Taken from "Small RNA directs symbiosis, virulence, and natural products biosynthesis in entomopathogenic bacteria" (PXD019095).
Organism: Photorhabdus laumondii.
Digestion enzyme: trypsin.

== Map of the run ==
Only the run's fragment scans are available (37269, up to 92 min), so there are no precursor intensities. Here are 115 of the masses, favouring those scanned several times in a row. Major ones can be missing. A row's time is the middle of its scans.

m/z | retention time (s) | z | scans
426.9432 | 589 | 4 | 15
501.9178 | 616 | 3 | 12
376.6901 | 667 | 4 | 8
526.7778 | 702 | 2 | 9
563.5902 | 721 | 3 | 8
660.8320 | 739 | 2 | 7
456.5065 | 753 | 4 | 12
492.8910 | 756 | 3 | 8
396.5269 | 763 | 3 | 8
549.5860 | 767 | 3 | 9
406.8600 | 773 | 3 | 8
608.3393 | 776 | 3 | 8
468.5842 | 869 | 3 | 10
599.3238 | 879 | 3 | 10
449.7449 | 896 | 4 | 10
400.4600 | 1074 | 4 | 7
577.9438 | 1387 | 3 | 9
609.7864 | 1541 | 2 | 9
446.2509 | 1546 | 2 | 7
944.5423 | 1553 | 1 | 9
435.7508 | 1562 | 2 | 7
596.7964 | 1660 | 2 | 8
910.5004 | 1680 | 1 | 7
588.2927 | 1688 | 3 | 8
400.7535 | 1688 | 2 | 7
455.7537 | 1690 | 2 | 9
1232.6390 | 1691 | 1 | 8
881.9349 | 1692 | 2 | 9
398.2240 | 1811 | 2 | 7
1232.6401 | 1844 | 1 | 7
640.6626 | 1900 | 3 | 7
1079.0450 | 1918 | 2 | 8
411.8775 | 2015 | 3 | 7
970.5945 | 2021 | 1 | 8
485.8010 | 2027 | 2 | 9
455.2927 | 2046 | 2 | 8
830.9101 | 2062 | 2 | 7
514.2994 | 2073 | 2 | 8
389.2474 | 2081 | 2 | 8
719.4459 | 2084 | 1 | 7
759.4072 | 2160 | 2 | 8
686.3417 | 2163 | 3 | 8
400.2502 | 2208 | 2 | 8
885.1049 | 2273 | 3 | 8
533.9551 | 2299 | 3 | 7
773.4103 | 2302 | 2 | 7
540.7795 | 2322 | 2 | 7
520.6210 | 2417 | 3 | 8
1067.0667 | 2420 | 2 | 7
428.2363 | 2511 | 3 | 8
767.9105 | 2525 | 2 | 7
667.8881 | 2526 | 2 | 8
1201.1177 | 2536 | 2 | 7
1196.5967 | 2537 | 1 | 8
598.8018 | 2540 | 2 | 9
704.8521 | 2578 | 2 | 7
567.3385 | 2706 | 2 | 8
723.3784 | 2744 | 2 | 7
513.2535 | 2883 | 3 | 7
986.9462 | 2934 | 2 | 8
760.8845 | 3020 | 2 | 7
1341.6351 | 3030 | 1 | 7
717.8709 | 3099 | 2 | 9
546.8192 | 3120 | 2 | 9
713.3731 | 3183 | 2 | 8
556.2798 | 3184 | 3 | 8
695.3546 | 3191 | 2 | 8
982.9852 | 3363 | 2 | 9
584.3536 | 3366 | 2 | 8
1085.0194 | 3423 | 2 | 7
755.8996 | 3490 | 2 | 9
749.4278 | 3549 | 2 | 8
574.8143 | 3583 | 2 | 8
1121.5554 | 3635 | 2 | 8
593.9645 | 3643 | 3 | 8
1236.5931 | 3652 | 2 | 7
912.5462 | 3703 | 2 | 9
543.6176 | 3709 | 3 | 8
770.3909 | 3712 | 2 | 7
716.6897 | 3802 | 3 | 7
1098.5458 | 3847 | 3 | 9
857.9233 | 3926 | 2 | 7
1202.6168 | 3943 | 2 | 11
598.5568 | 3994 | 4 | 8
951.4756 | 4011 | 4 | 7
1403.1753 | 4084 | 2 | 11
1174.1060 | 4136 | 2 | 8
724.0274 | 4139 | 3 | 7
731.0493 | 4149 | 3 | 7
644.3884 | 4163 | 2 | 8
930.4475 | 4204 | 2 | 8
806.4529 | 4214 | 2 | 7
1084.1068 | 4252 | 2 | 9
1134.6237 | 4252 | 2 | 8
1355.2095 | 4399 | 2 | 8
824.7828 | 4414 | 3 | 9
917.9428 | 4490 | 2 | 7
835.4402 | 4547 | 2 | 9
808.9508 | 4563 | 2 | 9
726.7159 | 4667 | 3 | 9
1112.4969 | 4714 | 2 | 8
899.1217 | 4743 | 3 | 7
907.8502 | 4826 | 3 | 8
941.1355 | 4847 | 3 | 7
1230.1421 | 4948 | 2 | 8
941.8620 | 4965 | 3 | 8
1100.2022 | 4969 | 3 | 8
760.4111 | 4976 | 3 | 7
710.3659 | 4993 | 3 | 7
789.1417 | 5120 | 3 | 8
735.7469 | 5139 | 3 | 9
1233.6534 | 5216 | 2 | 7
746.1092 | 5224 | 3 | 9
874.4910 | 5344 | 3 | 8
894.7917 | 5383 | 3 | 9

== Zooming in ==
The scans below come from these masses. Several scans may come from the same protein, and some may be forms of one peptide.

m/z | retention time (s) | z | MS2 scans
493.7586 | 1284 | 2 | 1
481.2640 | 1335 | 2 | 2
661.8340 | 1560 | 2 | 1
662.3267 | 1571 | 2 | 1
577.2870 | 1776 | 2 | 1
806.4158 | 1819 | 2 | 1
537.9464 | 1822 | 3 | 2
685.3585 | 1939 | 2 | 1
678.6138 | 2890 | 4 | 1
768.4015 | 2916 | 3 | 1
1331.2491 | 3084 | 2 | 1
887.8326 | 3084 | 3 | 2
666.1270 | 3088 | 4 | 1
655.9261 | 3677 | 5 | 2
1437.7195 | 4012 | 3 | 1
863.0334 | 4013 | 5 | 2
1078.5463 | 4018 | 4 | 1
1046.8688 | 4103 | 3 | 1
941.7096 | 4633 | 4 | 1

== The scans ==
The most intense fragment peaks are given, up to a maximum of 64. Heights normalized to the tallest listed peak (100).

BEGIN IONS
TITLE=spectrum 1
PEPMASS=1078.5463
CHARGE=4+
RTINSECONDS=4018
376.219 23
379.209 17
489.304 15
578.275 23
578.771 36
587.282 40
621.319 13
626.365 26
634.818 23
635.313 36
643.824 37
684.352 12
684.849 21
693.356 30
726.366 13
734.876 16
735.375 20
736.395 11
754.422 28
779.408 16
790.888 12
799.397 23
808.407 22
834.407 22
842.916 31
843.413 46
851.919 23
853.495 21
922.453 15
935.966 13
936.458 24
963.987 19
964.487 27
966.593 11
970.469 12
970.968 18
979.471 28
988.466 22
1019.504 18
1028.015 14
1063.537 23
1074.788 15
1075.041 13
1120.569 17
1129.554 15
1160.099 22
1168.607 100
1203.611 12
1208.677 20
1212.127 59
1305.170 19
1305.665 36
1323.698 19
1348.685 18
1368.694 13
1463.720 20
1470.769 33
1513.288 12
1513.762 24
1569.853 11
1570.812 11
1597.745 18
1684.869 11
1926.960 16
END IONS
Peptide call: QLHAWNATHNIVTESWSPLAQGGENVFDNQLVQHLTQK (prob. 90%)
Peak labels: y21^2 at 1168.607, y22^2 at 1212.127, b15-NH3^2 at 843.413, b10^2 at 587.282, b11^2 at 643.824, b10-NH3^2 at 578.771, y23^2+i at 1305.665, b11-NH3^2 at 635.313, y12 at 1470.769, b15-H2O^2 at 842.916, b12^2 at 693.356, y6 at 754.422, b17-H2O^2 at 979.471, y17^2+i at 964.487, y5 at 626.365, b16-NH3^2 at 936.458, b14-H2O^2 at 799.397, y19^2 at 1063.537, b11-H2O^2 at 634.818, y3 at 376.219, b15^2 at 851.919, b10-H2O^2 at 578.275, y21-NH3^2 at 1160.099, b17^2 at 988.466, b14^2 at 808.407, b12-NH3^2 at 684.849, y7 at 853.495, y26^2 at 1463.720, y10 at 1208.677, b13-NH3^2 at 735.375, y11 at 1323.698, y23^2 at 1305.170, y17^2 at 963.987, y18-NH3^2 at 1019.504, y24^2 at 1348.685, b20-NH3^2 at 1120.569, b3 at 379.209, y17 at 1926.960, y21^3 at 779.408, b13-H2O^2 at 734.876, y4 at 489.304, b8 at 922.453, y18^2 at 1028.015, b12-NH3 at 1368.694, b16-H2O^2 at 935.966, b12-H2O^2 at 684.352, y22-NH3^2 at 1203.611, y8 at 966.593, y13 at 1569.853

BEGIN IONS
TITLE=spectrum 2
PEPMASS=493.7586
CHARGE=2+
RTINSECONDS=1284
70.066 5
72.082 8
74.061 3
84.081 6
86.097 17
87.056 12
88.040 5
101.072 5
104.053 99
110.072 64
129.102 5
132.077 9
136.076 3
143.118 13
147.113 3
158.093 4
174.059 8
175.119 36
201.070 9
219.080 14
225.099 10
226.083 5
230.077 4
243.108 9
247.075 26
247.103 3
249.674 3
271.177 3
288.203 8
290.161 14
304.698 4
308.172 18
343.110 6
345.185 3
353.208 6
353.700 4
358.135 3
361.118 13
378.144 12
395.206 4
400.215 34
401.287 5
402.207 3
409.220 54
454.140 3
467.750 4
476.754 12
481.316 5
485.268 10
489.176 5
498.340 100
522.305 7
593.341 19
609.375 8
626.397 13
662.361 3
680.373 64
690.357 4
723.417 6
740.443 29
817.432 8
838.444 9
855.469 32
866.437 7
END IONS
Peptide call: MDNQPIIR (prob. 99%)
Peak labels: y4 at 498.340, imm. M at 104.053, y1 at 175.119, y7 at 855.469, y6 at 740.443, b2 at 247.075, imm. L/I at 86.097, a2 at 219.080, y5 at 626.397, b3 at 361.118, imm. N at 87.056, NQ internal at 243.108, y7-NH3 at 838.444, y2 at 288.203, y5-NH3 at 609.375, y6-NH3 at 723.417, b3-H2O at 343.110, y4-NH3 at 481.316, imm. P at 70.066, b4 at 489.176, imm. D at 88.040, y3 at 401.287, imm. Q at 101.072, DN internal at 230.077, y1-NH3 at 158.093, DNQ internal at 358.135, y2-NH3 at 271.177, y4^2 at 249.674
Another precursor seems to contribute: GLHSAFTVR, charge 2, m/z 494.27; its peaks: b3 at 308.172, b4 at 395.206, y4 at 522.305, y5 at 593.341, y6 at 680.373, y7 at 817.432

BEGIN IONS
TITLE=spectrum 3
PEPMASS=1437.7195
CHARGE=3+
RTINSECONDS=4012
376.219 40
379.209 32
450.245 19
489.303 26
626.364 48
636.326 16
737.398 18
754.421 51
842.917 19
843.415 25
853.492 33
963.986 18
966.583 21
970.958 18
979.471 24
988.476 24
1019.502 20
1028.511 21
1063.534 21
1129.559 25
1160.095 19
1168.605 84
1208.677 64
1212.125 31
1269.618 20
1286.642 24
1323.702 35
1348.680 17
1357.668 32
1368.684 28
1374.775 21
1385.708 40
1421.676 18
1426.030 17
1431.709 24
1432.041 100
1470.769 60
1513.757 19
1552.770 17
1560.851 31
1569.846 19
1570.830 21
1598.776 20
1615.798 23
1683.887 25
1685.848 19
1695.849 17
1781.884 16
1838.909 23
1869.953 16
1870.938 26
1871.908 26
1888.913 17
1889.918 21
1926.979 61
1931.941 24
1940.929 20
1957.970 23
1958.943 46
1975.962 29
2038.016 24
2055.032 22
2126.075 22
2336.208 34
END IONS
Same neutral mass as scan 1, in a different charge state and at about the same time. Recurring here: that scan's y12, y13, y17, y17^2, y19^2, y21^2, y22^2 and y24^2.
Peptide call: QLHAWNATHNIVTESWSPLAQGGENVFDNQLVQHLTQK (prob. 99%)
Peak labels: precursor-NH3^3 at 1432.041, y21^2 at 1168.605, y10 at 1208.677, y17 at 1926.979, y12 at 1470.769, y6 at 754.421, y5 at 626.364, y3 at 376.219, b12 at 1385.708, y11 at 1323.702, y21 at 2336.208, y7 at 853.492, b3 at 379.209, y22^2 at 1212.125, b17 at 1975.962, b12-NH3 at 1368.684, y16+i at 1870.938, b16-NH3 at 1871.908, y4 at 489.303, y14 at 1683.887, b15-NH3^2 at 843.415, b17-H2O^2 at 979.471, b11 at 1286.642, precursor-H2O^3 at 1431.709, b17^2 at 988.476, y18-NH3 at 2038.016, b14 at 1615.798, y19 at 2126.075, y18 at 2055.032, y8 at 966.583, b16+i at 1889.918, y13+i at 1570.830, y19^2 at 1063.534, b14-NH3 at 1598.776, b11-NH3 at 1269.618, y18-NH3^2 at 1019.502, y13 at 1569.846, b15-H2O^2 at 842.917, y21-NH3^2 at 1160.095, b4 at 450.245, y6-NH3 at 737.398, y17^2 at 963.986, y24^2 at 1348.680, b16 at 1888.913, y16 at 1869.953, b5 at 636.326

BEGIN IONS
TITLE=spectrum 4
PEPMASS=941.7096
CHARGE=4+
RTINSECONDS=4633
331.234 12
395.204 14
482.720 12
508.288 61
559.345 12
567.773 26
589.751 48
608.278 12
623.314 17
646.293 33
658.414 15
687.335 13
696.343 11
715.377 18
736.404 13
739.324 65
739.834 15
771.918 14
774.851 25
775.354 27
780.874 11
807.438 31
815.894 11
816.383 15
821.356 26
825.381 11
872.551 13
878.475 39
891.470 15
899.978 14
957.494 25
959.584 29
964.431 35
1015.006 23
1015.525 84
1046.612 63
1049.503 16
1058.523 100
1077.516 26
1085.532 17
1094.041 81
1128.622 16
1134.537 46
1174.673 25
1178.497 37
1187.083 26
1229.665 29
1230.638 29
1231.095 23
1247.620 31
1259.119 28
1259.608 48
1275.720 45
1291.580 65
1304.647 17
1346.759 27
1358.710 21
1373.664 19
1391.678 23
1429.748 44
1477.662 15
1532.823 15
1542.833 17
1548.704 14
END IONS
Peptide call: LADGNHMPQLGLGSWASDDQQIAETIHAALDIGYR (prob. 99%)
Peak labels: y19^2 at 1058.523, y9 at 1015.525, y20^2 at 1094.041, b7 at 739.324, y4 at 508.288, y23^2+i at 1259.608, b11 at 1134.537, y13 at 1429.748, y8 at 878.475, b9 at 964.431, b12 at 1247.620, y7 at 807.438, y11 at 1229.665, y23^2 at 1259.119, b10 at 1077.516, b11^2 at 567.773, y21^2 at 1187.083, y17^2 at 957.494, y18^2 at 1015.006, b14 at 1391.678, y12 at 1358.710, b14-H2O at 1373.664, y13^2 at 715.377, b13 at 1304.647, y20-NH3^2 at 1085.532, y5 at 623.314, y14 at 1542.833, y10 at 1128.622, b16-NH3^2 at 816.383, y16-NH3^2 at 891.470, y14^2 at 771.918, y16^2 at 899.978, y3 at 395.204, b14-H2O^2 at 687.335, y6 at 736.404, b9^2 at 482.720, b6 at 608.278, b16-H2O^2 at 815.894, b15-NH3^2 at 780.874, b14^2 at 696.343

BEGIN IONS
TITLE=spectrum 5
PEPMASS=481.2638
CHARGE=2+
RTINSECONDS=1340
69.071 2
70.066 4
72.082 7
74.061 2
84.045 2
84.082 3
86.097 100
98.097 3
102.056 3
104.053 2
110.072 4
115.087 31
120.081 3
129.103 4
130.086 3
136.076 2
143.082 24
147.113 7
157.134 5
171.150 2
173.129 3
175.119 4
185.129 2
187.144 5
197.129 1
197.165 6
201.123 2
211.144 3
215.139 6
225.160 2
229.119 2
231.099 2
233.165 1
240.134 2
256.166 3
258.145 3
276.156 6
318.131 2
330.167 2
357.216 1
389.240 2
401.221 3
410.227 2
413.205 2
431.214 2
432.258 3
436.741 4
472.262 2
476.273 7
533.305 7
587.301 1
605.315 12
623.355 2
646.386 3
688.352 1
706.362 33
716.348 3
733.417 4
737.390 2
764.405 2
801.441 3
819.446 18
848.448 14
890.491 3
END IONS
Peptide call: AALTESLEK (prob. 99%)
Peak labels: imm. L/I at 86.097, y6 at 706.362, a2 at 115.087, b2 at 143.082, y7 at 819.446, y5 at 605.315, y4 at 476.273, y1 at 147.113, LT internal at 215.139, y2 at 276.156, LT-CO internal at 187.144, AL-CO internal at 157.134, y1-H2O at 129.103, y8-H2O^2 at 436.741, y2-H2O at 258.145, b3 at 256.166, SL-CO internal at 173.129, y7-H2O^2 at 401.221, y8 at 890.491, y7-H2O at 801.441, imm. K-NH3 at 84.082, imm. E at 102.056, y1-NH3 at 130.086, SL internal at 201.123, y7^2 at 410.227, imm. E-H2O at 84.045, y3 at 389.240, TES internal at 318.131, TE internal at 231.099, AL internal at 185.129, ESL internal at 330.167, precursor-H2O^2 at 472.262, LTES internal at 431.214, imm. T at 74.061, LT-H2O internal at 197.129, y5-H2O at 587.301, y6-H2O at 688.352, b4 at 357.216
Another precursor seems to contribute: IDSLTAVSR, charge 2, m/z 481.27; its peaks: y1 at 175.119, b2 at 229.119, y4 at 432.258, y5 at 533.305, y6 at 646.386, y7 at 733.417, y8 at 848.448

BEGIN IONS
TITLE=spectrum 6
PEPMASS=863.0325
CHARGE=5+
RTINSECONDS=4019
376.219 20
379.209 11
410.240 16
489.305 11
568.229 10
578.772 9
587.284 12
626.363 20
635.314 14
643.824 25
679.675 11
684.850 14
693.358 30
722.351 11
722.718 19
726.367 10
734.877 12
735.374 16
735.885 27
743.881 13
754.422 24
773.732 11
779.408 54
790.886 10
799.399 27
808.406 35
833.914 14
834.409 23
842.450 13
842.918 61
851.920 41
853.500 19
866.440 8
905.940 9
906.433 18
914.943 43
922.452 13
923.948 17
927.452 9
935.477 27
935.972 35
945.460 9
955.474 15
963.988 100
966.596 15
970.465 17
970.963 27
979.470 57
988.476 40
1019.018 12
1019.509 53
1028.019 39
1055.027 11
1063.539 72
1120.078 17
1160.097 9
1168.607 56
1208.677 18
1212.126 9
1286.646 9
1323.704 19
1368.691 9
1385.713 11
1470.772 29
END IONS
Same neutral mass as scan 3, at another charge and at about the same time. Recurring here: scan 3's y6, y10, y11, y12, y17^2, y19^2, y21^2 and y22^2.
Peptide call: QLHAWNATHNIVTESWSPLAQGGENVFDNQLVQHLTQK (prob. 99%)
Peak labels: y17^2 at 963.988, y19^2 at 1063.539, b15-H2O^2 at 842.918, b17-H2O^2 at 979.470, y21^2 at 1168.607, y21^3 at 779.408, y18-NH3^2 at 1019.509, b15^2 at 851.920, b17^2 at 988.476, y18^2 at 1028.019, y16^2+i at 935.972, b14^2 at 808.406, b12^2 at 693.358, y12 at 1470.772, y16^2 at 935.477, y12^2 at 735.885, b14-H2O^2 at 799.399, b11^2 at 643.824, y6 at 754.422, y3 at 376.219, y5 at 626.363, y11 at 1323.704, y10 at 1208.677, y20^2 at 1120.078, PLAQ internal at 410.240, b13-NH3^2 at 735.374, y17-NH3^2 at 955.474, b11-NH3^2 at 635.314, b12-NH3^2 at 684.850, b8 at 922.452, y14^2 at 842.450, b13^2 at 743.881, b13-H2O^2 at 734.877, b10^2 at 587.284, y18-H2O^2 at 1019.018, b12 at 1385.713, b3 at 379.209, y19-NH3^2 at 1055.027, y4 at 489.305, b11 at 1286.646, b10-NH3^2 at 578.772, y21-NH3^2 at 1160.097, y22^2 at 1212.126, b12-NH3 at 1368.691

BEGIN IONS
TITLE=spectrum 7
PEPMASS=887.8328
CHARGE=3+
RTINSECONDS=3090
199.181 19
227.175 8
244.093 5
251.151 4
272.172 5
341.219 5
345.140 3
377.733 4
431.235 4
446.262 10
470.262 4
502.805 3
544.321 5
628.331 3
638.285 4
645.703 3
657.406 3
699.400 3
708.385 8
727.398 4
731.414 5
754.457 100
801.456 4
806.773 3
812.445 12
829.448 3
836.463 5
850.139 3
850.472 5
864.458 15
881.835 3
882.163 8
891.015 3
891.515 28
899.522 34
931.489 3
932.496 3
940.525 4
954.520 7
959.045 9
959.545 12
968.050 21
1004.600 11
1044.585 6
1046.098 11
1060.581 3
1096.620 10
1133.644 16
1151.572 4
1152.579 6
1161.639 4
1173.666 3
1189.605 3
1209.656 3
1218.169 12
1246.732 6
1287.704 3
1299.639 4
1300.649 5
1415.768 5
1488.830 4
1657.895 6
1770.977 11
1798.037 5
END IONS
Peptide call: LINETGVHPVINQIELHPLLQQR (prob. 99%)
Peak labels: y6 at 754.457, y15^2 at 899.522, y7 at 891.515, y16^2 at 968.050, a2 at 199.181, y9 at 1133.644, b8 at 864.458, y21^2 at 1218.169, y16-NH3^2 at 959.545, y21^3 at 812.445, y8 at 1004.600, y18^2 at 1046.098, b16 at 1770.977, y7^2 at 446.262, y19^2 at 1096.620, y16-H2O^2 at 959.045, b13^2 at 708.385, b2 at 227.175, precursor-NH3^3 at 882.163, b17^2 at 954.520, b15 at 1657.895, y10 at 1246.732, b3 at 341.219, NE internal at 244.093, y22^3+i at 850.472, y15 at 1798.037, a8 at 836.463, b13 at 1415.768, y4 at 544.321, b7 at 727.398, y3 at 431.235, y13^2 at 801.456, y12 at 1488.830, b4 at 470.262, y6^2 at 377.733, LH internal at 251.151, b11 at 1173.666, b10 at 1060.581, b15^2 at 829.448, y21-NH3^2 at 1209.656, precursor-H2O^3 at 881.835, b12 at 1287.704, y5 at 657.406, y8^2 at 502.805, NET internal at 345.140, b6 at 628.331, y22^3 at 850.139, y15-NH3^2 at 891.015, a7 at 699.400

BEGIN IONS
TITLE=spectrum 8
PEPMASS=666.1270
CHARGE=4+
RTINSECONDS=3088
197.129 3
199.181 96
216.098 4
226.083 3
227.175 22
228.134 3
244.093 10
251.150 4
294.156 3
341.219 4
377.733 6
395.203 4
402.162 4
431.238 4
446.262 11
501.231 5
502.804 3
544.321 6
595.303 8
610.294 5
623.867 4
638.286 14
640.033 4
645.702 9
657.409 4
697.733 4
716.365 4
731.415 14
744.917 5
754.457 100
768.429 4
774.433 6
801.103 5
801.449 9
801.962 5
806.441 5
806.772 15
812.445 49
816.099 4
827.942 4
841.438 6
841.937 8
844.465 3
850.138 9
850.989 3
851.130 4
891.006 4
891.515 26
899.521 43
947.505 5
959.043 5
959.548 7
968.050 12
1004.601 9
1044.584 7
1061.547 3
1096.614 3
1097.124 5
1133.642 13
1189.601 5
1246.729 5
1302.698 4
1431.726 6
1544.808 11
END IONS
The same neutral mass as scan 7, in a different charge state and at about the same time. Shared peaks include that scan's y8^2, y9, y10, y15^2, y16^2, y19^2, y21^3 and y22^3.
Peptide call: LINETGVHPVINQIELHPLLQQR (prob. 99%)
Peak labels: y6 at 754.457, a2 at 199.181, y21^3 at 812.445, y15^2 at 899.521, y7 at 891.515, b2 at 227.175, y19^3 at 731.415, y9 at 1133.642, y16^2 at 968.050, y7^2 at 446.262, NE internal at 244.093, y16^3 at 645.702, y22^3 at 850.138, y8 at 1004.601, y16-H2O^2+i at 959.548, y4 at 544.321, y6^2 at 377.733, y20^3 at 774.433, y16-H2O^2 at 959.043, y10 at 1246.729, y12^2 at 744.917, y19^2+i at 1097.124, NETG internal at 402.162, b3 at 341.219, y3 at 431.238, TGVH internal at 395.203, NE-CO internal at 216.098, y5 at 657.409, y15-NH3^2 at 891.006, y18^3 at 697.733, y10^2 at 623.867, LH internal at 251.150, NE-H2O internal at 226.083, PV internal at 197.129, y8^2 at 502.804, GVH internal at 294.156, y19^2 at 1096.614, IN internal at 228.134, y14^2 at 850.989

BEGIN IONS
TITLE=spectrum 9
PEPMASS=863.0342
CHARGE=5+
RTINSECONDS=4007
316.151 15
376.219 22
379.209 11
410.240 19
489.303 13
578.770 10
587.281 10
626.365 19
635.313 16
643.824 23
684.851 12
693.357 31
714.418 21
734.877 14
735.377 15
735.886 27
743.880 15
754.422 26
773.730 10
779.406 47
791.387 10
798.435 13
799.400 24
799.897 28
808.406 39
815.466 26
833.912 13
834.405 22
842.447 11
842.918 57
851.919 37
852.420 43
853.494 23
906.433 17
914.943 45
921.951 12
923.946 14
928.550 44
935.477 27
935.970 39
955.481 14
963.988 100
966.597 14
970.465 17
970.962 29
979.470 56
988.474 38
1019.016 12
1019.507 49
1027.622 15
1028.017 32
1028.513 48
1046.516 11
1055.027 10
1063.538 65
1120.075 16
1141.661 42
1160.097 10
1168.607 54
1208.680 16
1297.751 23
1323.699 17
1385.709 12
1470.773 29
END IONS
Same neutral mass as scan 3, at another charge and at about the same time. Recurring here: scan 3's y6, y7, y10, y11, y12, y17^2, y19^2 and y21^2.
Peptide call: QLHAWNATHNIVTESWSPLAQGGENVFDNQLVQHLTQK (prob. 99%)
Peak labels: y17^2 at 963.988, y19^2 at 1063.538, b15-H2O^2 at 842.918, b17-H2O^2 at 979.470, y21^2 at 1168.607, y18-NH3^2 at 1019.507, y18^2+i at 1028.513, y21^3 at 779.406, b15^2+i at 852.420, b14^2 at 808.406, y16^2+i at 935.970, b17^2 at 988.474, b15^2 at 851.919, y18^2 at 1028.017, b12^2 at 693.357, y12 at 1470.773, b14-NH3^2 at 799.897, y12^2 at 735.886, y16^2 at 935.477, y6 at 754.422, b14-H2O^2 at 799.400, y7 at 853.494, b11^2 at 643.824, y3 at 376.219, y5 at 626.365, PLAQ internal at 410.240, y11 at 1323.699, y20^2 at 1120.075, y10 at 1208.680, b11-NH3^2 at 635.313, b13^2 at 743.880, b13-H2O^2+i at 735.377, b13-H2O^2 at 734.877, y17-NH3^2 at 955.481, y4 at 489.303, b12 at 1385.709, b12-NH3^2 at 684.851, y18-H2O^2 at 1019.016, y14^2 at 842.447, b3 at 379.209, b10^2 at 587.281, y21-NH3^2 at 1160.097, y19-NH3^2 at 1055.027, b10-NH3^2 at 578.770
Another precursor seems to contribute: SVELGVNVITPLISER, charge 2, m/z 863.49; its peaks: b3 at 316.151, y6 at 714.418, b8 at 798.435, y7 at 815.466, y8 at 928.550, y9 at 1027.622, y10 at 1141.661, y12 at 1297.751

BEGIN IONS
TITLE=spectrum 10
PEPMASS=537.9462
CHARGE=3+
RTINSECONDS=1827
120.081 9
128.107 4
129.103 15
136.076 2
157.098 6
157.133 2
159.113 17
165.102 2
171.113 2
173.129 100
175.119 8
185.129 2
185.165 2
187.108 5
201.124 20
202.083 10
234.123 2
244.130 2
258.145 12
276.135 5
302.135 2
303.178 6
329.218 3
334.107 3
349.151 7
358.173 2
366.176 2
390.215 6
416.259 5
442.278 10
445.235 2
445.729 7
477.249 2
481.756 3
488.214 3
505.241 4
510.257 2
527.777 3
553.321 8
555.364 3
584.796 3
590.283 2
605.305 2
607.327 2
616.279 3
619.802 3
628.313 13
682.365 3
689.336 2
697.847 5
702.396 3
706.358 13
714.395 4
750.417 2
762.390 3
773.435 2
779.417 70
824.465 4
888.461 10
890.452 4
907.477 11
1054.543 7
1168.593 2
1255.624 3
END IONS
Peptide call: SIGVSNFQPEHIQR (prob. 99%)
Peak labels: a2 at 173.129, y6 at 779.417, b2 at 201.124, GV-CO internal at 129.103, y10^2 at 628.313, y12^2 at 706.358, b3 at 258.145, y7 at 907.477, SN internal at 202.083, imm. F at 120.081, y4 at 553.321, y1 at 175.119, y7-NH3^2 at 445.729, y8 at 1054.543, SNF internal at 349.151, y2 at 303.178, GV internal at 157.098, y6^2 at 390.215, FQ internal at 276.135, y3 at 416.259, y12-NH3^2 at 697.847, y7-NH3 at 890.452, y10 at 1255.624, y10-NH3^2 at 619.802, y8^2 at 527.777, y6-NH3 at 762.390, y9^2 at 584.796, y5 at 682.365, y7-H2O^2 at 445.235, GVS internal at 244.130, y9 at 1168.593, IG internal at 171.113, PEHIQ internal at 605.305, PEHI internal at 477.249, GVSN internal at 358.173
Another precursor seems to contribute: SVDAM[Oxidation]IPIGR, charge 2, m/z 537.79; its peaks: b2 at 187.108, b3 at 302.135, y4 at 442.278, y5 at 555.364, y6 at 702.396, y7 at 773.435, y8 at 888.461

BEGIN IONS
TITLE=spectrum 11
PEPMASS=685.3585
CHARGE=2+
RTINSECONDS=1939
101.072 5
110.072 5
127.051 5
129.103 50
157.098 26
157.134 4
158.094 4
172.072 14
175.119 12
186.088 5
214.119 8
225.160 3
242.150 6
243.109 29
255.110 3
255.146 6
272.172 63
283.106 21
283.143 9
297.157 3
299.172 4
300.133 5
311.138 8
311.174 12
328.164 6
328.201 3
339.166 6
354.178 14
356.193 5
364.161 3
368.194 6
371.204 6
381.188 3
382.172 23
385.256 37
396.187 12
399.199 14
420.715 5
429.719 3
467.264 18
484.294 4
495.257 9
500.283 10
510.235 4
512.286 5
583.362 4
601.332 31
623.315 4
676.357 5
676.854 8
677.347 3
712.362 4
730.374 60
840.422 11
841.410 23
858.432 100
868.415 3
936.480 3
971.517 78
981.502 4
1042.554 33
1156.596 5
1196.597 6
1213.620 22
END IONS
Peptide call: GVGNALQETDIPR (prob. 99%)
Peak labels: y7 at 858.432, y8 at 971.517, y2 at 272.172, y6 at 730.374, a2 at 129.103, y3 at 385.256, y9 at 1042.554, y5 at 601.332, GNA internal at 243.109, b2 at 157.098, b5-NH3 at 382.172, y7-NH3 at 841.410, y11 at 1213.620, b5 at 399.199, GN internal at 172.072, y1 at 175.119, y7-H2O at 840.422, y4 at 500.283, b6-NH3 at 495.257, precursor-H2O^2+i at 676.854, b4-NH3 at 311.138, b3 at 214.119, y2-NH3 at 255.146, b4 at 328.164, y11-NH3 at 1196.597, a5 at 371.204, LQ internal at 242.150, GNAL internal at 356.193, precursor-H2O^2 at 676.357, b6 at 512.286, y10 at 1156.596, y7-H2O^2 at 420.715, NA internal at 186.088, imm. Q at 101.072, NAL internal at 299.172, y6-H2O at 712.362, a6 at 484.294, y1-NH3 at 158.094, b7-NH3 at 623.315, b5-H2O at 381.188, y7^2 at 429.719, precursor-H2O^2+2i at 677.347

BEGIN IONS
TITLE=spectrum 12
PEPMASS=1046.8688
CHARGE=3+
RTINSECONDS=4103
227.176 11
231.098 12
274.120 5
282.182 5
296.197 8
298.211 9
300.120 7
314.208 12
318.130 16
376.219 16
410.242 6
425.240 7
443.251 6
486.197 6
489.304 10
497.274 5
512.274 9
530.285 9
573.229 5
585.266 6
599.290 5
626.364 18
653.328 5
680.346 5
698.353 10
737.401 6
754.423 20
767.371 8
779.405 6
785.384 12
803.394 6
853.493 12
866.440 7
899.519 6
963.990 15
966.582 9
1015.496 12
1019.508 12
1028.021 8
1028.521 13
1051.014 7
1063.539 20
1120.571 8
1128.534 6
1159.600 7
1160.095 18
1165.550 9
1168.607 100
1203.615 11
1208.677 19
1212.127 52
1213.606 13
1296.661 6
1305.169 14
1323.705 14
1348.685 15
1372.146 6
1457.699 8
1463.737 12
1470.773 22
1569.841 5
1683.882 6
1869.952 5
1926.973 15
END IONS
Relative to scan 6, this peptide measures about 1172.54 Da lighter. Recurring here: scan 6's y10, y11, y12, y17^2, y18^2, y19^2, y21^2 and y22^2.
Peptide call: IVTESWSPLAQGGENVFDNQLVQHLTQK (prob. 99%)
Peak labels: y21^2 at 1168.607, y22^2 at 1212.127, y12 at 1470.773, y6 at 754.423, y19^2 at 1063.539, y10 at 1208.677, y5 at 626.364, y21-NH3^2 at 1160.095, TES internal at 318.130, y3 at 376.219, y17 at 1926.973, y24^2 at 1348.685, y17^2 at 963.990, y23^2 at 1305.169, y11 at 1323.705, y18^2+i at 1028.521, y18-NH3^2 at 1019.508, TE internal at 231.098, y7 at 853.493, y26^2 at 1463.737, b7-H2O at 785.384, b3 at 314.208, y22-NH3^2 at 1203.615, b6-H2O at 698.353, y4 at 489.304, b5-H2O at 512.274, y8 at 966.582, b5 at 530.285, y18^2 at 1028.021, b3-H2O at 296.197, b4-H2O at 425.240, TES-H2O internal at 300.120, y21-H2O^2 at 1159.600, y23-NH3^2 at 1296.661, b7 at 803.394, y14 at 1683.882, b4 at 443.251, y6-NH3 at 737.401, PLAQ internal at 410.242, PLA internal at 282.182, y13 at 1569.841, y16 at 1869.952, SW internal at 274.120

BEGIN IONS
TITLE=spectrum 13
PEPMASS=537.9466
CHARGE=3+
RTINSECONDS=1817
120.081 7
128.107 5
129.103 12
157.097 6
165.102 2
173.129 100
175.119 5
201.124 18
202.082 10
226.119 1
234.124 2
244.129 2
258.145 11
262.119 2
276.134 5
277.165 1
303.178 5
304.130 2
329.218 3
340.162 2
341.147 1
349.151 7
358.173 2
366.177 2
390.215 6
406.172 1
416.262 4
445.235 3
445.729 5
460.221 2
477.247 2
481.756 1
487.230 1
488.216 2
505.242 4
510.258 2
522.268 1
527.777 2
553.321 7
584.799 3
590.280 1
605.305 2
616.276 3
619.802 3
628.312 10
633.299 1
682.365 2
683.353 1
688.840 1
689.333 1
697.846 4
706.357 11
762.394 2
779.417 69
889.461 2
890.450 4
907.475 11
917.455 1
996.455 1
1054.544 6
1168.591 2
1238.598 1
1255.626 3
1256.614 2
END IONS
The same precursor as scan 10 and at about the same time. Recurring here: that scan's y7, y8, y8^2, y9, y9^2, y10, y10^2 and y12^2.
Peptide call: SIGVSNFQPEHIQR (prob. 99%)
Peak labels: a2 at 173.129, y6 at 779.417, b2 at 201.124, GV-CO internal at 129.103, b3 at 258.145, y12^2 at 706.357, y7 at 907.475, SN internal at 202.082, y10^2 at 628.312, y4 at 553.321, SNF internal at 349.151, imm. F at 120.081, y8 at 1054.544, y6^2 at 390.215, GV internal at 157.097, y1 at 175.119, y7-NH3^2 at 445.729, y2 at 303.178, FQ internal at 276.134, y3 at 416.262, y12-NH3^2 at 697.846, y7-NH3 at 890.450, y7-H2O^2 at 445.235, y10 at 1255.626, y10-NH3^2 at 619.802, y9^2 at 584.799, y8^2 at 527.777, GVS internal at 244.129, y5 at 682.365, y10+i at 1256.614, y6-NH3 at 762.394, PEHI internal at 477.247, GVSN internal at 358.173, y9 at 1168.591, NF internal at 262.119, PEHIQ internal at 605.305, NF-CO internal at 234.124, y7-H2O at 889.461, y10-NH3 at 1238.598, NFQP internal at 487.230, y4^2 at 277.165, b11-NH3^2 at 590.280, QP internal at 226.119

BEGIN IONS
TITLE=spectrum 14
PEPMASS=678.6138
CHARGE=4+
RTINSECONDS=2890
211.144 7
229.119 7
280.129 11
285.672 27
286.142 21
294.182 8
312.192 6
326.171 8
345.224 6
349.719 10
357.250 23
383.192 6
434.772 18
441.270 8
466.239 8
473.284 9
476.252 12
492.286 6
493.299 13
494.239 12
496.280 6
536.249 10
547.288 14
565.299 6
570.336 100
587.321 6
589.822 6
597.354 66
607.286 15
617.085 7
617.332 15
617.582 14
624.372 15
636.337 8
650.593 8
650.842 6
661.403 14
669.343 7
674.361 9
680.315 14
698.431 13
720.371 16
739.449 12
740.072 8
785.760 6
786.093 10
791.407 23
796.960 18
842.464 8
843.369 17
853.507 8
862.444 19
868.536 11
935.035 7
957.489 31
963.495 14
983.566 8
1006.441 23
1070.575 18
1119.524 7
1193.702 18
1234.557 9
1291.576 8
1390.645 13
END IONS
Peptide call: IDQHWYYIDGVKPIDGIKPQIGR (prob. 99%)
Peak labels: y5 at 570.336, y11^2 at 597.354, y5^2 at 285.672, b7 at 1006.441, y15^2 at 796.960, y8^2 at 434.772, y11 at 1193.702, PIDGIK internal at 624.372, b5 at 680.315, y12^2 at 661.403, b11 at 1390.645, y6 at 698.431, y14^3 at 493.299, b4 at 494.239, y14^2 at 739.449, y8 at 868.536, y6^2 at 349.719, y20^3+i at 786.093, b9 at 1234.557, precursor-NH3^4 at 674.361, y4 at 473.284, b10 at 1291.576, y9 at 983.566, a4 at 466.239, y16^2 at 853.507, y19^3 at 740.072, PID internal at 326.171, y12^3 at 441.270, y17^2 at 935.035, PI internal at 211.144, b2 at 229.119, b8 at 1119.524, PIDG internal at 383.192, PIDGI internal at 496.280, y9^2 at 492.286, y20^3 at 785.760, y3 at 345.224
Another precursor seems to contribute: GDILDENELPLK, charge 2, m/z 678.36; its peaks: b3 at 286.142, y3 at 357.250, y7 at 842.464, y8 at 957.489, y9 at 1070.575

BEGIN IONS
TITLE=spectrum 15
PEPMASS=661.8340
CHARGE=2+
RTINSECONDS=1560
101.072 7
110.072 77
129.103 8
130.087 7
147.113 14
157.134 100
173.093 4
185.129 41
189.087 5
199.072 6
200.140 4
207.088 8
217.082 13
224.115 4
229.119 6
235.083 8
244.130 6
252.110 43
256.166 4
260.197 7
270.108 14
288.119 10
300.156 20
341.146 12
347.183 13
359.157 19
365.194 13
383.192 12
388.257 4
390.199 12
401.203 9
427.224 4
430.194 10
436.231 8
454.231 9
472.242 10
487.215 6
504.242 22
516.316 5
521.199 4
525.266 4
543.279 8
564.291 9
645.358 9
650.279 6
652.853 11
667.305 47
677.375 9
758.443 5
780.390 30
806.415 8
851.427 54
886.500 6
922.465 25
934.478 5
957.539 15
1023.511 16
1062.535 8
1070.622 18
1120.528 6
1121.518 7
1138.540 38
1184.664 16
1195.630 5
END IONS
Peptide call: AIDTAAIYNNEK (prob. 99%)
Peak labels: a2 at 157.134, y7 at 851.427, y5 at 667.305, b2 at 185.129, y10 at 1138.540, y6 at 780.390, y8 at 922.465, y4 at 504.242, b3 at 300.156, DTAA internal at 359.157, y9 at 1023.511, y1 at 147.113, DTA-H2O internal at 270.108, DT internal at 217.082, y3 at 390.199, b4-H2O at 383.192, b5 at 472.242, DTA internal at 288.119, b4 at 401.203, b5-H2O at 454.231, b6 at 543.279, y1-H2O at 129.103, y1-NH3 at 130.087, y10-NH3 at 1121.518, y4-NH3 at 487.215, y10-H2O at 1120.528, y5-NH3 at 650.279, ID internal at 229.119, TAA internal at 244.130, DT-H2O internal at 199.072, DT-CO internal at 189.087, b6-H2O at 525.266, YNNE internal at 521.199, TA internal at 173.093, AAI internal at 256.166
Another precursor seems to contribute: HNLAQIEQQIK, charge 2, m/z 661.37; its peaks: b2 at 252.110, y2 at 260.197, b3 at 365.194, y3 at 388.257, b4 at 436.231, y4 at 516.316, b5 at 564.291, y5 at 645.358, b6 at 677.375, y6 at 758.443, b7 at 806.415, y7 at 886.500, b8 at 934.478, y8 at 957.539, b9 at 1062.535, y9 at 1070.622, y10 at 1184.664

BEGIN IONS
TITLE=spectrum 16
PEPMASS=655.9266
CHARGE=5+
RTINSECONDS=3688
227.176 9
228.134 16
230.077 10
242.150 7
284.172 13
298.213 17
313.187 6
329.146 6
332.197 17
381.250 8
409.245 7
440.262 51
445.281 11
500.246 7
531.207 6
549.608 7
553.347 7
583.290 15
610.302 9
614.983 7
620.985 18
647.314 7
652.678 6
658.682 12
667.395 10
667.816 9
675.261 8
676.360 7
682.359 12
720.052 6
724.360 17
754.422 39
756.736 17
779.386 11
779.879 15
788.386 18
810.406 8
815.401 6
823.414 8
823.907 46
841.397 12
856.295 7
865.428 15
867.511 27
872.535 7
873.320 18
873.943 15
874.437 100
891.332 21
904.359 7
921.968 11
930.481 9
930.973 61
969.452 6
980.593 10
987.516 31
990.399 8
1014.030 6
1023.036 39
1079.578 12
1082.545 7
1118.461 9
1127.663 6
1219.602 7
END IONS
Peptide call: unidentified

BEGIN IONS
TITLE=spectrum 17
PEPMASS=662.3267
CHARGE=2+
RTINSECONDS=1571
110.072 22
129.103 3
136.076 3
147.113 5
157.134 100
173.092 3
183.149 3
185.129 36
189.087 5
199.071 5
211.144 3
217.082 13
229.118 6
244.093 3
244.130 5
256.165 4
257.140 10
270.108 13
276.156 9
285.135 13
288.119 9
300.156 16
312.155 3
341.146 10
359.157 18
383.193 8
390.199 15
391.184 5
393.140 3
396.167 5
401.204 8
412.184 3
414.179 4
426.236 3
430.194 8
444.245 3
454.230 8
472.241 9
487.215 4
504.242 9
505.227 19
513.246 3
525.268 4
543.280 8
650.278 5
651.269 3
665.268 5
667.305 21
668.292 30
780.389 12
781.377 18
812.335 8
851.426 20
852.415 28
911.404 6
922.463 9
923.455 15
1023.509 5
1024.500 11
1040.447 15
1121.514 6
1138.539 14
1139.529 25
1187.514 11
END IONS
Relative to scan 15, the neutral mass is about 0.99 Da heavier. Recurring here: scan 15's b2, b3, b4, b5, b6, y1 and y3. Moved by the same mass: scan 15's y4 to 505.227, y5 to 668.292, y6 to 781.377, y7 to 852.415, y8 to 923.455.
Peptide call: AIDTAAIYN[Deamidated]NEK (prob. 60%); else AIDTAAIYNN[Deamidated]EK (prob. 35%)
Peak labels for the leading candidate: a2 at 157.134, b2 at 185.129, y5 at 668.292, y7 at 852.415, y10 at 1139.529, y4 at 505.227, DTAA internal at 359.157, y6 at 781.377, b3 at 300.156, y8 at 923.455, y3 at 390.199, DTA-H2O internal at 270.108, DT internal at 217.082, y9 at 1024.500, b5 at 472.241, y2 at 276.156, DTA internal at 288.119, y9-NH3^2 at 504.242, b4 at 401.204, b6 at 543.280, b4-H2O at 383.193, b5-H2O at 454.230, y10-H2O at 1121.514, ID internal at 229.118, DT-H2O internal at 199.071, TAA internal at 244.130, y1 at 147.113, DT-CO internal at 189.087, y5-H2O at 650.278, y4-H2O at 487.215, AAI internal at 256.165, b6-H2O at 525.268, y5-NH3 at 651.269, TA internal at 173.092, a5 at 444.245, imm. Y at 136.076, y1-H2O at 129.103, NE internal at 244.093, YN[Deamidated]N internal at 393.140

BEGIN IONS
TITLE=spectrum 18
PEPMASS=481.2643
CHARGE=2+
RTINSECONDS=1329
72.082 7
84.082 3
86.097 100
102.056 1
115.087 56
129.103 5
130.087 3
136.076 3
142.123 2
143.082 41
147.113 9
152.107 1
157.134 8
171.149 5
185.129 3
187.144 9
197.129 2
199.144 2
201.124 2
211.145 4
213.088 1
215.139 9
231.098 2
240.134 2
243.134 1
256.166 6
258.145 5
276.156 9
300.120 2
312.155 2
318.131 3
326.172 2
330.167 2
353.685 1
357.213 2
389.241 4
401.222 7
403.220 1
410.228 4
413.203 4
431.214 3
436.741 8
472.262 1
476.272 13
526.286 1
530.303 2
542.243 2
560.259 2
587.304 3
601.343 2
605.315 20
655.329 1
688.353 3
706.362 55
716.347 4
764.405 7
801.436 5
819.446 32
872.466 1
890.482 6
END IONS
The same precursor as scan 5 and at about the same time. Shared peaks include scan 5's y2, y3, y4, y5, y6, y7, y7^2 and y8.
Peptide call: AALTESLEK (prob. 99%)
Peak labels: imm. L/I at 86.097, a2 at 115.087, y6 at 706.362, b2 at 143.082, y7 at 819.446, y5 at 605.315, y4 at 476.272, y1 at 147.113, y2 at 276.156, LT internal at 215.139, LT-CO internal at 187.144, AL-CO internal at 157.134, y8-H2O^2 at 436.741, y7-H2O^2 at 401.222, b3 at 256.166, y8 at 890.482, y2-H2O at 258.145, y7-H2O at 801.436, y1-H2O at 129.103, y3 at 389.241, y7^2 at 410.228, y5-H2O at 587.304, AL internal at 185.129, TES internal at 318.131, y6-H2O at 688.353, imm. K-NH3 at 84.082, y1-NH3 at 130.087, LTES internal at 431.214, LT-H2O internal at 197.129, TE internal at 231.098, ESL internal at 330.167, b4 at 357.213, ESL-H2O internal at 312.155, TES-H2O internal at 300.120, SL internal at 201.124, y8-H2O at 872.466, LE internal at 243.134, y6^2 at 353.685, imm. E at 102.056, precursor-H2O^2 at 472.262, TE-H2O internal at 213.088

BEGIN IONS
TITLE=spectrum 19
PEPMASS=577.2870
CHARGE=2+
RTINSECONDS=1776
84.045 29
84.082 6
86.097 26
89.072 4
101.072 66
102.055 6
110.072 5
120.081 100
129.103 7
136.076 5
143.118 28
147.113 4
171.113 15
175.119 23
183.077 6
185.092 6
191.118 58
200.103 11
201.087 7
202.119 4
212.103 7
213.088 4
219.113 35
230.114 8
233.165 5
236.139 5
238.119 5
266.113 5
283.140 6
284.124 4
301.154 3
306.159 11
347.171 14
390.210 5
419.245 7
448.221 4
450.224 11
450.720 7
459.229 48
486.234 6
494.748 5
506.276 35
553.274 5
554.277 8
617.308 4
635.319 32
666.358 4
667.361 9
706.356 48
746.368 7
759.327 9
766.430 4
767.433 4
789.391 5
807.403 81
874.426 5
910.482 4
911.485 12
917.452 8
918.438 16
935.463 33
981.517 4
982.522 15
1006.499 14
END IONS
Peptide call: FAQTAESLMR (prob. 99%)
Peak labels: imm. F at 120.081, y7 at 807.403, imm. Q at 101.072, a2 at 191.118, y8-H2O^2 at 459.229, y6 at 706.356, y4 at 506.276, b2 at 219.113, y8 at 935.463, y5 at 635.319, imm. E-H2O at 84.045, imm. L/I at 86.097, y1 at 175.119, y8-NH3 at 918.438, y9 at 1006.499, b3 at 347.171, y2 at 306.159, AQ internal at 200.103, y8-H2O at 917.452, QT internal at 230.114, y3 at 419.245, QT-H2O internal at 212.103, AE internal at 201.087, AE-H2O internal at 183.077, AQT-H2O internal at 283.140, imm. E at 102.055, y7-H2O at 789.391, y9-H2O^2 at 494.748, y5-H2O at 617.308, b4 at 448.221, QT-CO internal at 202.119, AQT internal at 301.154

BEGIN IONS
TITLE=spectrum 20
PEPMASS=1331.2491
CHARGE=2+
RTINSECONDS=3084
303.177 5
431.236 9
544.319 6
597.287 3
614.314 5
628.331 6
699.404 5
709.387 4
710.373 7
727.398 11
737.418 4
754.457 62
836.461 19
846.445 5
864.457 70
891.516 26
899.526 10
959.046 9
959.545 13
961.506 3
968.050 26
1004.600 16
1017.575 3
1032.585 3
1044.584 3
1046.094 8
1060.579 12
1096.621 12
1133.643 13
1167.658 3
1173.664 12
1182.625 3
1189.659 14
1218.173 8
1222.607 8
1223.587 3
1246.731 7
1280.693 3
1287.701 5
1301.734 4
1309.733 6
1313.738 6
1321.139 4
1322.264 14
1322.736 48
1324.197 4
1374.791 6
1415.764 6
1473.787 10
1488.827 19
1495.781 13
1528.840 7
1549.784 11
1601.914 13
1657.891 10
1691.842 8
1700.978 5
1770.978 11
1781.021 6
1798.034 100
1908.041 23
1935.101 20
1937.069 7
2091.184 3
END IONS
The same neutral mass as scan 8, at another charge and at about the same time. Shared peaks include scan 8's y6, y7, y8, y9, y10, y15^2, y16^2 and y19^2.
Peptide call: LINETGVHPVINQIELHPLLQQR (prob. 99%)
Peak labels: y15 at 1798.034, b8 at 864.457, y6 at 754.457, precursor-NH3^2 at 1322.736, y16^2 at 968.050, y7 at 891.516, b17 at 1908.041, y16 at 1935.101, y12 at 1488.827, a8 at 836.461, y8 at 1004.600, y9 at 1133.643, y13 at 1601.914, y16-NH3^2 at 959.545, b11 at 1173.664, y19^2 at 1096.621, b10 at 1060.579, b7 at 727.398, b16 at 1770.978, b15 at 1657.891, y15^2 at 899.526, y3 at 431.236, y16-H2O^2 at 959.046, y18^2 at 1046.094, b7-NH3 at 710.373, b14 at 1528.840, y10 at 1246.731, y11 at 1374.791, y4 at 544.319, y15-NH3 at 1781.021, b6 at 628.331, b13 at 1415.764, b8-H2O at 846.445, y14 at 1700.978, b12 at 1287.701, y2 at 303.177, a7 at 699.404, b7-H2O at 709.387, b9 at 961.506, y18 at 2091.184, y17^2 at 1017.575, a10 at 1032.585

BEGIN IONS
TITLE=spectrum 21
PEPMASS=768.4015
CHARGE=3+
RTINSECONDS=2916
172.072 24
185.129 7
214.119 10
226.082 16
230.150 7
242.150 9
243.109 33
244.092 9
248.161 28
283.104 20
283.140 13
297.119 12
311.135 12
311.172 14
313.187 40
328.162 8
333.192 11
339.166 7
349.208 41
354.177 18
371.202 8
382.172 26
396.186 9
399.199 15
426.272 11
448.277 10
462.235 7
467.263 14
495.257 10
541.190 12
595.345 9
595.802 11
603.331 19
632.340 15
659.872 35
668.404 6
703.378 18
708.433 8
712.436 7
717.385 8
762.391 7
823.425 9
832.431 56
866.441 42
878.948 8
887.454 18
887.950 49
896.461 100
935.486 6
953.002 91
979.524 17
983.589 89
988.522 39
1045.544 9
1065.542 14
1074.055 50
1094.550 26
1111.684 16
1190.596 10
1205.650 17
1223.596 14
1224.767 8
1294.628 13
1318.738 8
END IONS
Relative to scan 11, this peptide measures about 933.48 Da heavier. Shared peaks include scan 11's b3, b4 and b5. Shifted by that mass, divided by the ion's charge: that scan's y2 to 1205.650 (y10 here), y3 to 1318.738 (y11 here), y7^2 to 896.461 (y15^2 here).
Peptide call: GVGNALQETDIPREDIFVTTK (prob. 99%)
Peak labels: y15^2 at 896.461, y16^2 at 953.002, y14^2 at 832.431, y19^2 at 1074.055, y15-NH3^2 at 887.950, y3 at 349.208, ALQ internal at 313.187, y17^2 at 988.522, y11^2 at 659.872, GNA internal at 243.109, y2 at 248.161, b5-NH3 at 382.172, GN internal at 172.072, y10^2 at 603.331, y15-H2O^2 at 887.454, y17-H2O^2 at 979.524, y10 at 1205.650, b5 at 399.199, y19-NH3^2 at 1065.542, b4-NH3 at 311.135, b3 at 214.119, y4 at 448.277, b6-NH3 at 495.257, y18^2 at 1045.544, LQ internal at 242.150, y5 at 595.345, b4 at 328.162, a5 at 371.202, y12^2 at 717.385, y11 at 1318.738, y6 at 708.433, precursor-H2O^3 at 762.391, y2-H2O at 230.150, AL internal at 185.129
Another precursor seems to contribute: ENAEDIYAGIEWK, charge 2, m/z 769.36; its peaks: b2 at 244.092, y2 at 333.192, y3 at 462.235, y5 at 632.340, y6 at 703.378, y7 at 866.441, y9 at 1094.550, y10 at 1223.596, y11 at 1294.628

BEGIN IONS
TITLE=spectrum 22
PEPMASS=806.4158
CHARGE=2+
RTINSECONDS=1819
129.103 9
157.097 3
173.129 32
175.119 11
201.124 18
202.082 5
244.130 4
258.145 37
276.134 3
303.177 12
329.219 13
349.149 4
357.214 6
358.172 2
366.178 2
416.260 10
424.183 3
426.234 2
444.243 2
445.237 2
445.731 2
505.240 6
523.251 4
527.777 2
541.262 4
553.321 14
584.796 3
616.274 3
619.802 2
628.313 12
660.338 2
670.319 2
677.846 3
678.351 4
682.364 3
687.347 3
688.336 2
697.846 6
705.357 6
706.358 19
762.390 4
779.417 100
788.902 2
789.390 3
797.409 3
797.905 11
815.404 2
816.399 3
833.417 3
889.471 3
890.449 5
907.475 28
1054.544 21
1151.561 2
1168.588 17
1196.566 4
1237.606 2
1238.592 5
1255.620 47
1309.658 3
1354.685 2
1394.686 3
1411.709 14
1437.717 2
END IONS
The same neutral mass as scan 10, at another charge and at about the same time. Shared peaks include scan 10's y7, y8, y8^2, y9, y9^2, y10, y10^2 and y12^2.
Peptide call: SIGVSNFQPEHIQR (prob. 99%)
Peak labels: y6 at 779.417, y10 at 1255.620, b3 at 258.145, a2 at 173.129, y7 at 907.475, y8 at 1054.544, y12^2 at 706.358, b2 at 201.124, y9 at 1168.588, y12 at 1411.709, y4 at 553.321, a4 at 329.219, y10^2 at 628.313, y2 at 303.177, precursor-NH3^2 at 797.905, y1 at 175.119, y3 at 416.260, GV-CO internal at 129.103, b4 at 357.214, y12-NH3^2 at 697.846, b7 at 705.357, y10-NH3 at 1238.592, y7-NH3 at 890.449, SN internal at 202.082, b6-NH3 at 541.262, SNF internal at 349.149, GVS internal at 244.130, y6-NH3 at 762.390, y11^2+i at 678.351, b11 at 1196.566, b7-H2O at 687.347, precursor-H2O^2 at 797.409, GV internal at 157.097, y5 at 682.364, y11^2 at 677.846, y9^2 at 584.796, y7-H2O at 889.471, FQ internal at 276.134, y12-NH3 at 1394.686, b8 at 833.417, b12 at 1309.658, y10-NH3^2 at 619.802, b5 at 444.243, y11 at 1354.685, GVSN internal at 358.172, y7-H2O^2 at 445.237, y7-NH3^2 at 445.731, b7-NH3 at 688.336, b13 at 1437.717, y10-H2O at 1237.606, b5-H2O at 426.234, y9-NH3 at 1151.561, y8^2 at 527.777, b8-H2O at 815.404

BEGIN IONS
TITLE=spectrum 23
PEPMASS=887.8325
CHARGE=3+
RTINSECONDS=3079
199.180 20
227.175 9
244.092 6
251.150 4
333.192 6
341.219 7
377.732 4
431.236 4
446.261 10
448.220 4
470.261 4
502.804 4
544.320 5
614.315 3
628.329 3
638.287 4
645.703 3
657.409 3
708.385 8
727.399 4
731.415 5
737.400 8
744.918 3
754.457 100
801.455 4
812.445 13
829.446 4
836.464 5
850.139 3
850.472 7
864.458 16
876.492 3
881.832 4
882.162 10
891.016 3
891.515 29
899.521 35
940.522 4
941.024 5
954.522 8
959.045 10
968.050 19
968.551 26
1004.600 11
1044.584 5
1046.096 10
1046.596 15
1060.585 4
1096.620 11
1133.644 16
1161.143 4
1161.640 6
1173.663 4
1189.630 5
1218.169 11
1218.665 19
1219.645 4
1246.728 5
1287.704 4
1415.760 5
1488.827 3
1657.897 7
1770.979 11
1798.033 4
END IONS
Same precursor as scan 7 and at about the same time. Recurring here: that scan's y15, y15^2, y16^2, y18^2, y19^2, y21^2, y21^3 and y22^3.
Peptide call: LINETGVHPVINQIELHPLLQQR (prob. 99%)
Peak labels: y6 at 754.457, y15^2 at 899.521, y7 at 891.515, y16^2+i at 968.551, a2 at 199.180, y21^2+i at 1218.665, y16^2 at 968.050, y9 at 1133.644, b8 at 864.458, y18^2+i at 1046.596, y21^3 at 812.445, y21^2 at 1218.169, y8 at 1004.600, y19^2 at 1096.620, b16 at 1770.979, y18^2 at 1046.096, y7^2 at 446.261, precursor-NH3^3 at 882.162, y16-H2O^2 at 959.045, b2 at 227.175, b17^2 at 954.522, b13^2 at 708.385, b3 at 341.219, b15 at 1657.897, y22^3+i at 850.472, NE internal at 244.092, y20^2+i at 1161.640, y4 at 544.320, a8 at 836.464, y10 at 1246.728, b13 at 1415.760, y15 at 1798.033, precursor-H2O^3 at 881.832, b7 at 727.399, y6^2 at 377.732, y3 at 431.236, y13^2 at 801.455, b15^2 at 829.446, b11 at 1173.663, LH internal at 251.150, b4 at 470.261, b12 at 1287.704, y8^2 at 502.804, b10 at 1060.585, y20^2 at 1161.143, y12 at 1488.827, y5 at 657.409, y22^3 at 850.139, y12^2 at 744.918, b6 at 628.329

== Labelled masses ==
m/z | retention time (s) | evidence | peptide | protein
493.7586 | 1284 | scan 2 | MDNQPIIR | dkgA
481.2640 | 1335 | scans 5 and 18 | AALTESLEK | dkgA
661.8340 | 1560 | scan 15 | AIDTAAIYNNEK | dkgA
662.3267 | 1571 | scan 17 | AIDTAAIYN[Deamidated]NEK (site uncertain) | dkgA
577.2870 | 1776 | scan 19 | FAQTAESLMR | plu2503
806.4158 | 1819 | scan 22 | SIGVSNFQPEHIQR | dkgA
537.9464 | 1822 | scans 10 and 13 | SIGVSNFQPEHIQR | dkgA
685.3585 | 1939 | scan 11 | GVGNALQETDIPR | dkgA
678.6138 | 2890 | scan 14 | IDQHWYYIDGVKPIDGIKPQIGR | plu2503
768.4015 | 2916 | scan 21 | GVGNALQETDIPREDIFVTTK | dkgA
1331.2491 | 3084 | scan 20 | LINETGVHPVINQIELHPLLQQR | dkgA
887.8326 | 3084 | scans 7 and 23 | LINETGVHPVINQIELHPLLQQR | dkgA
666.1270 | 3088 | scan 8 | LINETGVHPVINQIELHPLLQQR | dkgA
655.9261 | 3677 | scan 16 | no label | -
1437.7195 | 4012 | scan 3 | QLHAWNATHNIVTESWSPLAQGGENVFDNQLVQHLTQK | dkgA
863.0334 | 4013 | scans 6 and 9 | QLHAWNATHNIVTESWSPLAQGGENVFDNQLVQHLTQK | dkgA
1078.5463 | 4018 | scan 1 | QLHAWNATHNIVTESWSPLAQGGENVFDNQLVQHLTQK | dkgA
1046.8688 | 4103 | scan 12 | IVTESWSPLAQGGENVFDNQLVQHLTQK | dkgA
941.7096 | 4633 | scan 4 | LADGNHMPQLGLGSWASDDQQIAETIHAALDIGYR | dkgA

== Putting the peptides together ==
- Scans 1, 2, 3, 4, 5, 6, 7, 8, 9, 10, 11, 12, 13, 15, 17, 18, 20, 21, 22 and 23: 10 peptides of 2,5-didehydrogluconate reductase DkgA (dkgA, A0A6L9JIA6). These scans cover residues 1-76, 87-95 and 134-208 of its 292 residues.
- Scans 14 and 19: 2 peptides of UPF0225 protein plu2503 (plu2503, Q7N451). These scans cover residues 26-35 and 120-142 of its 159 residues.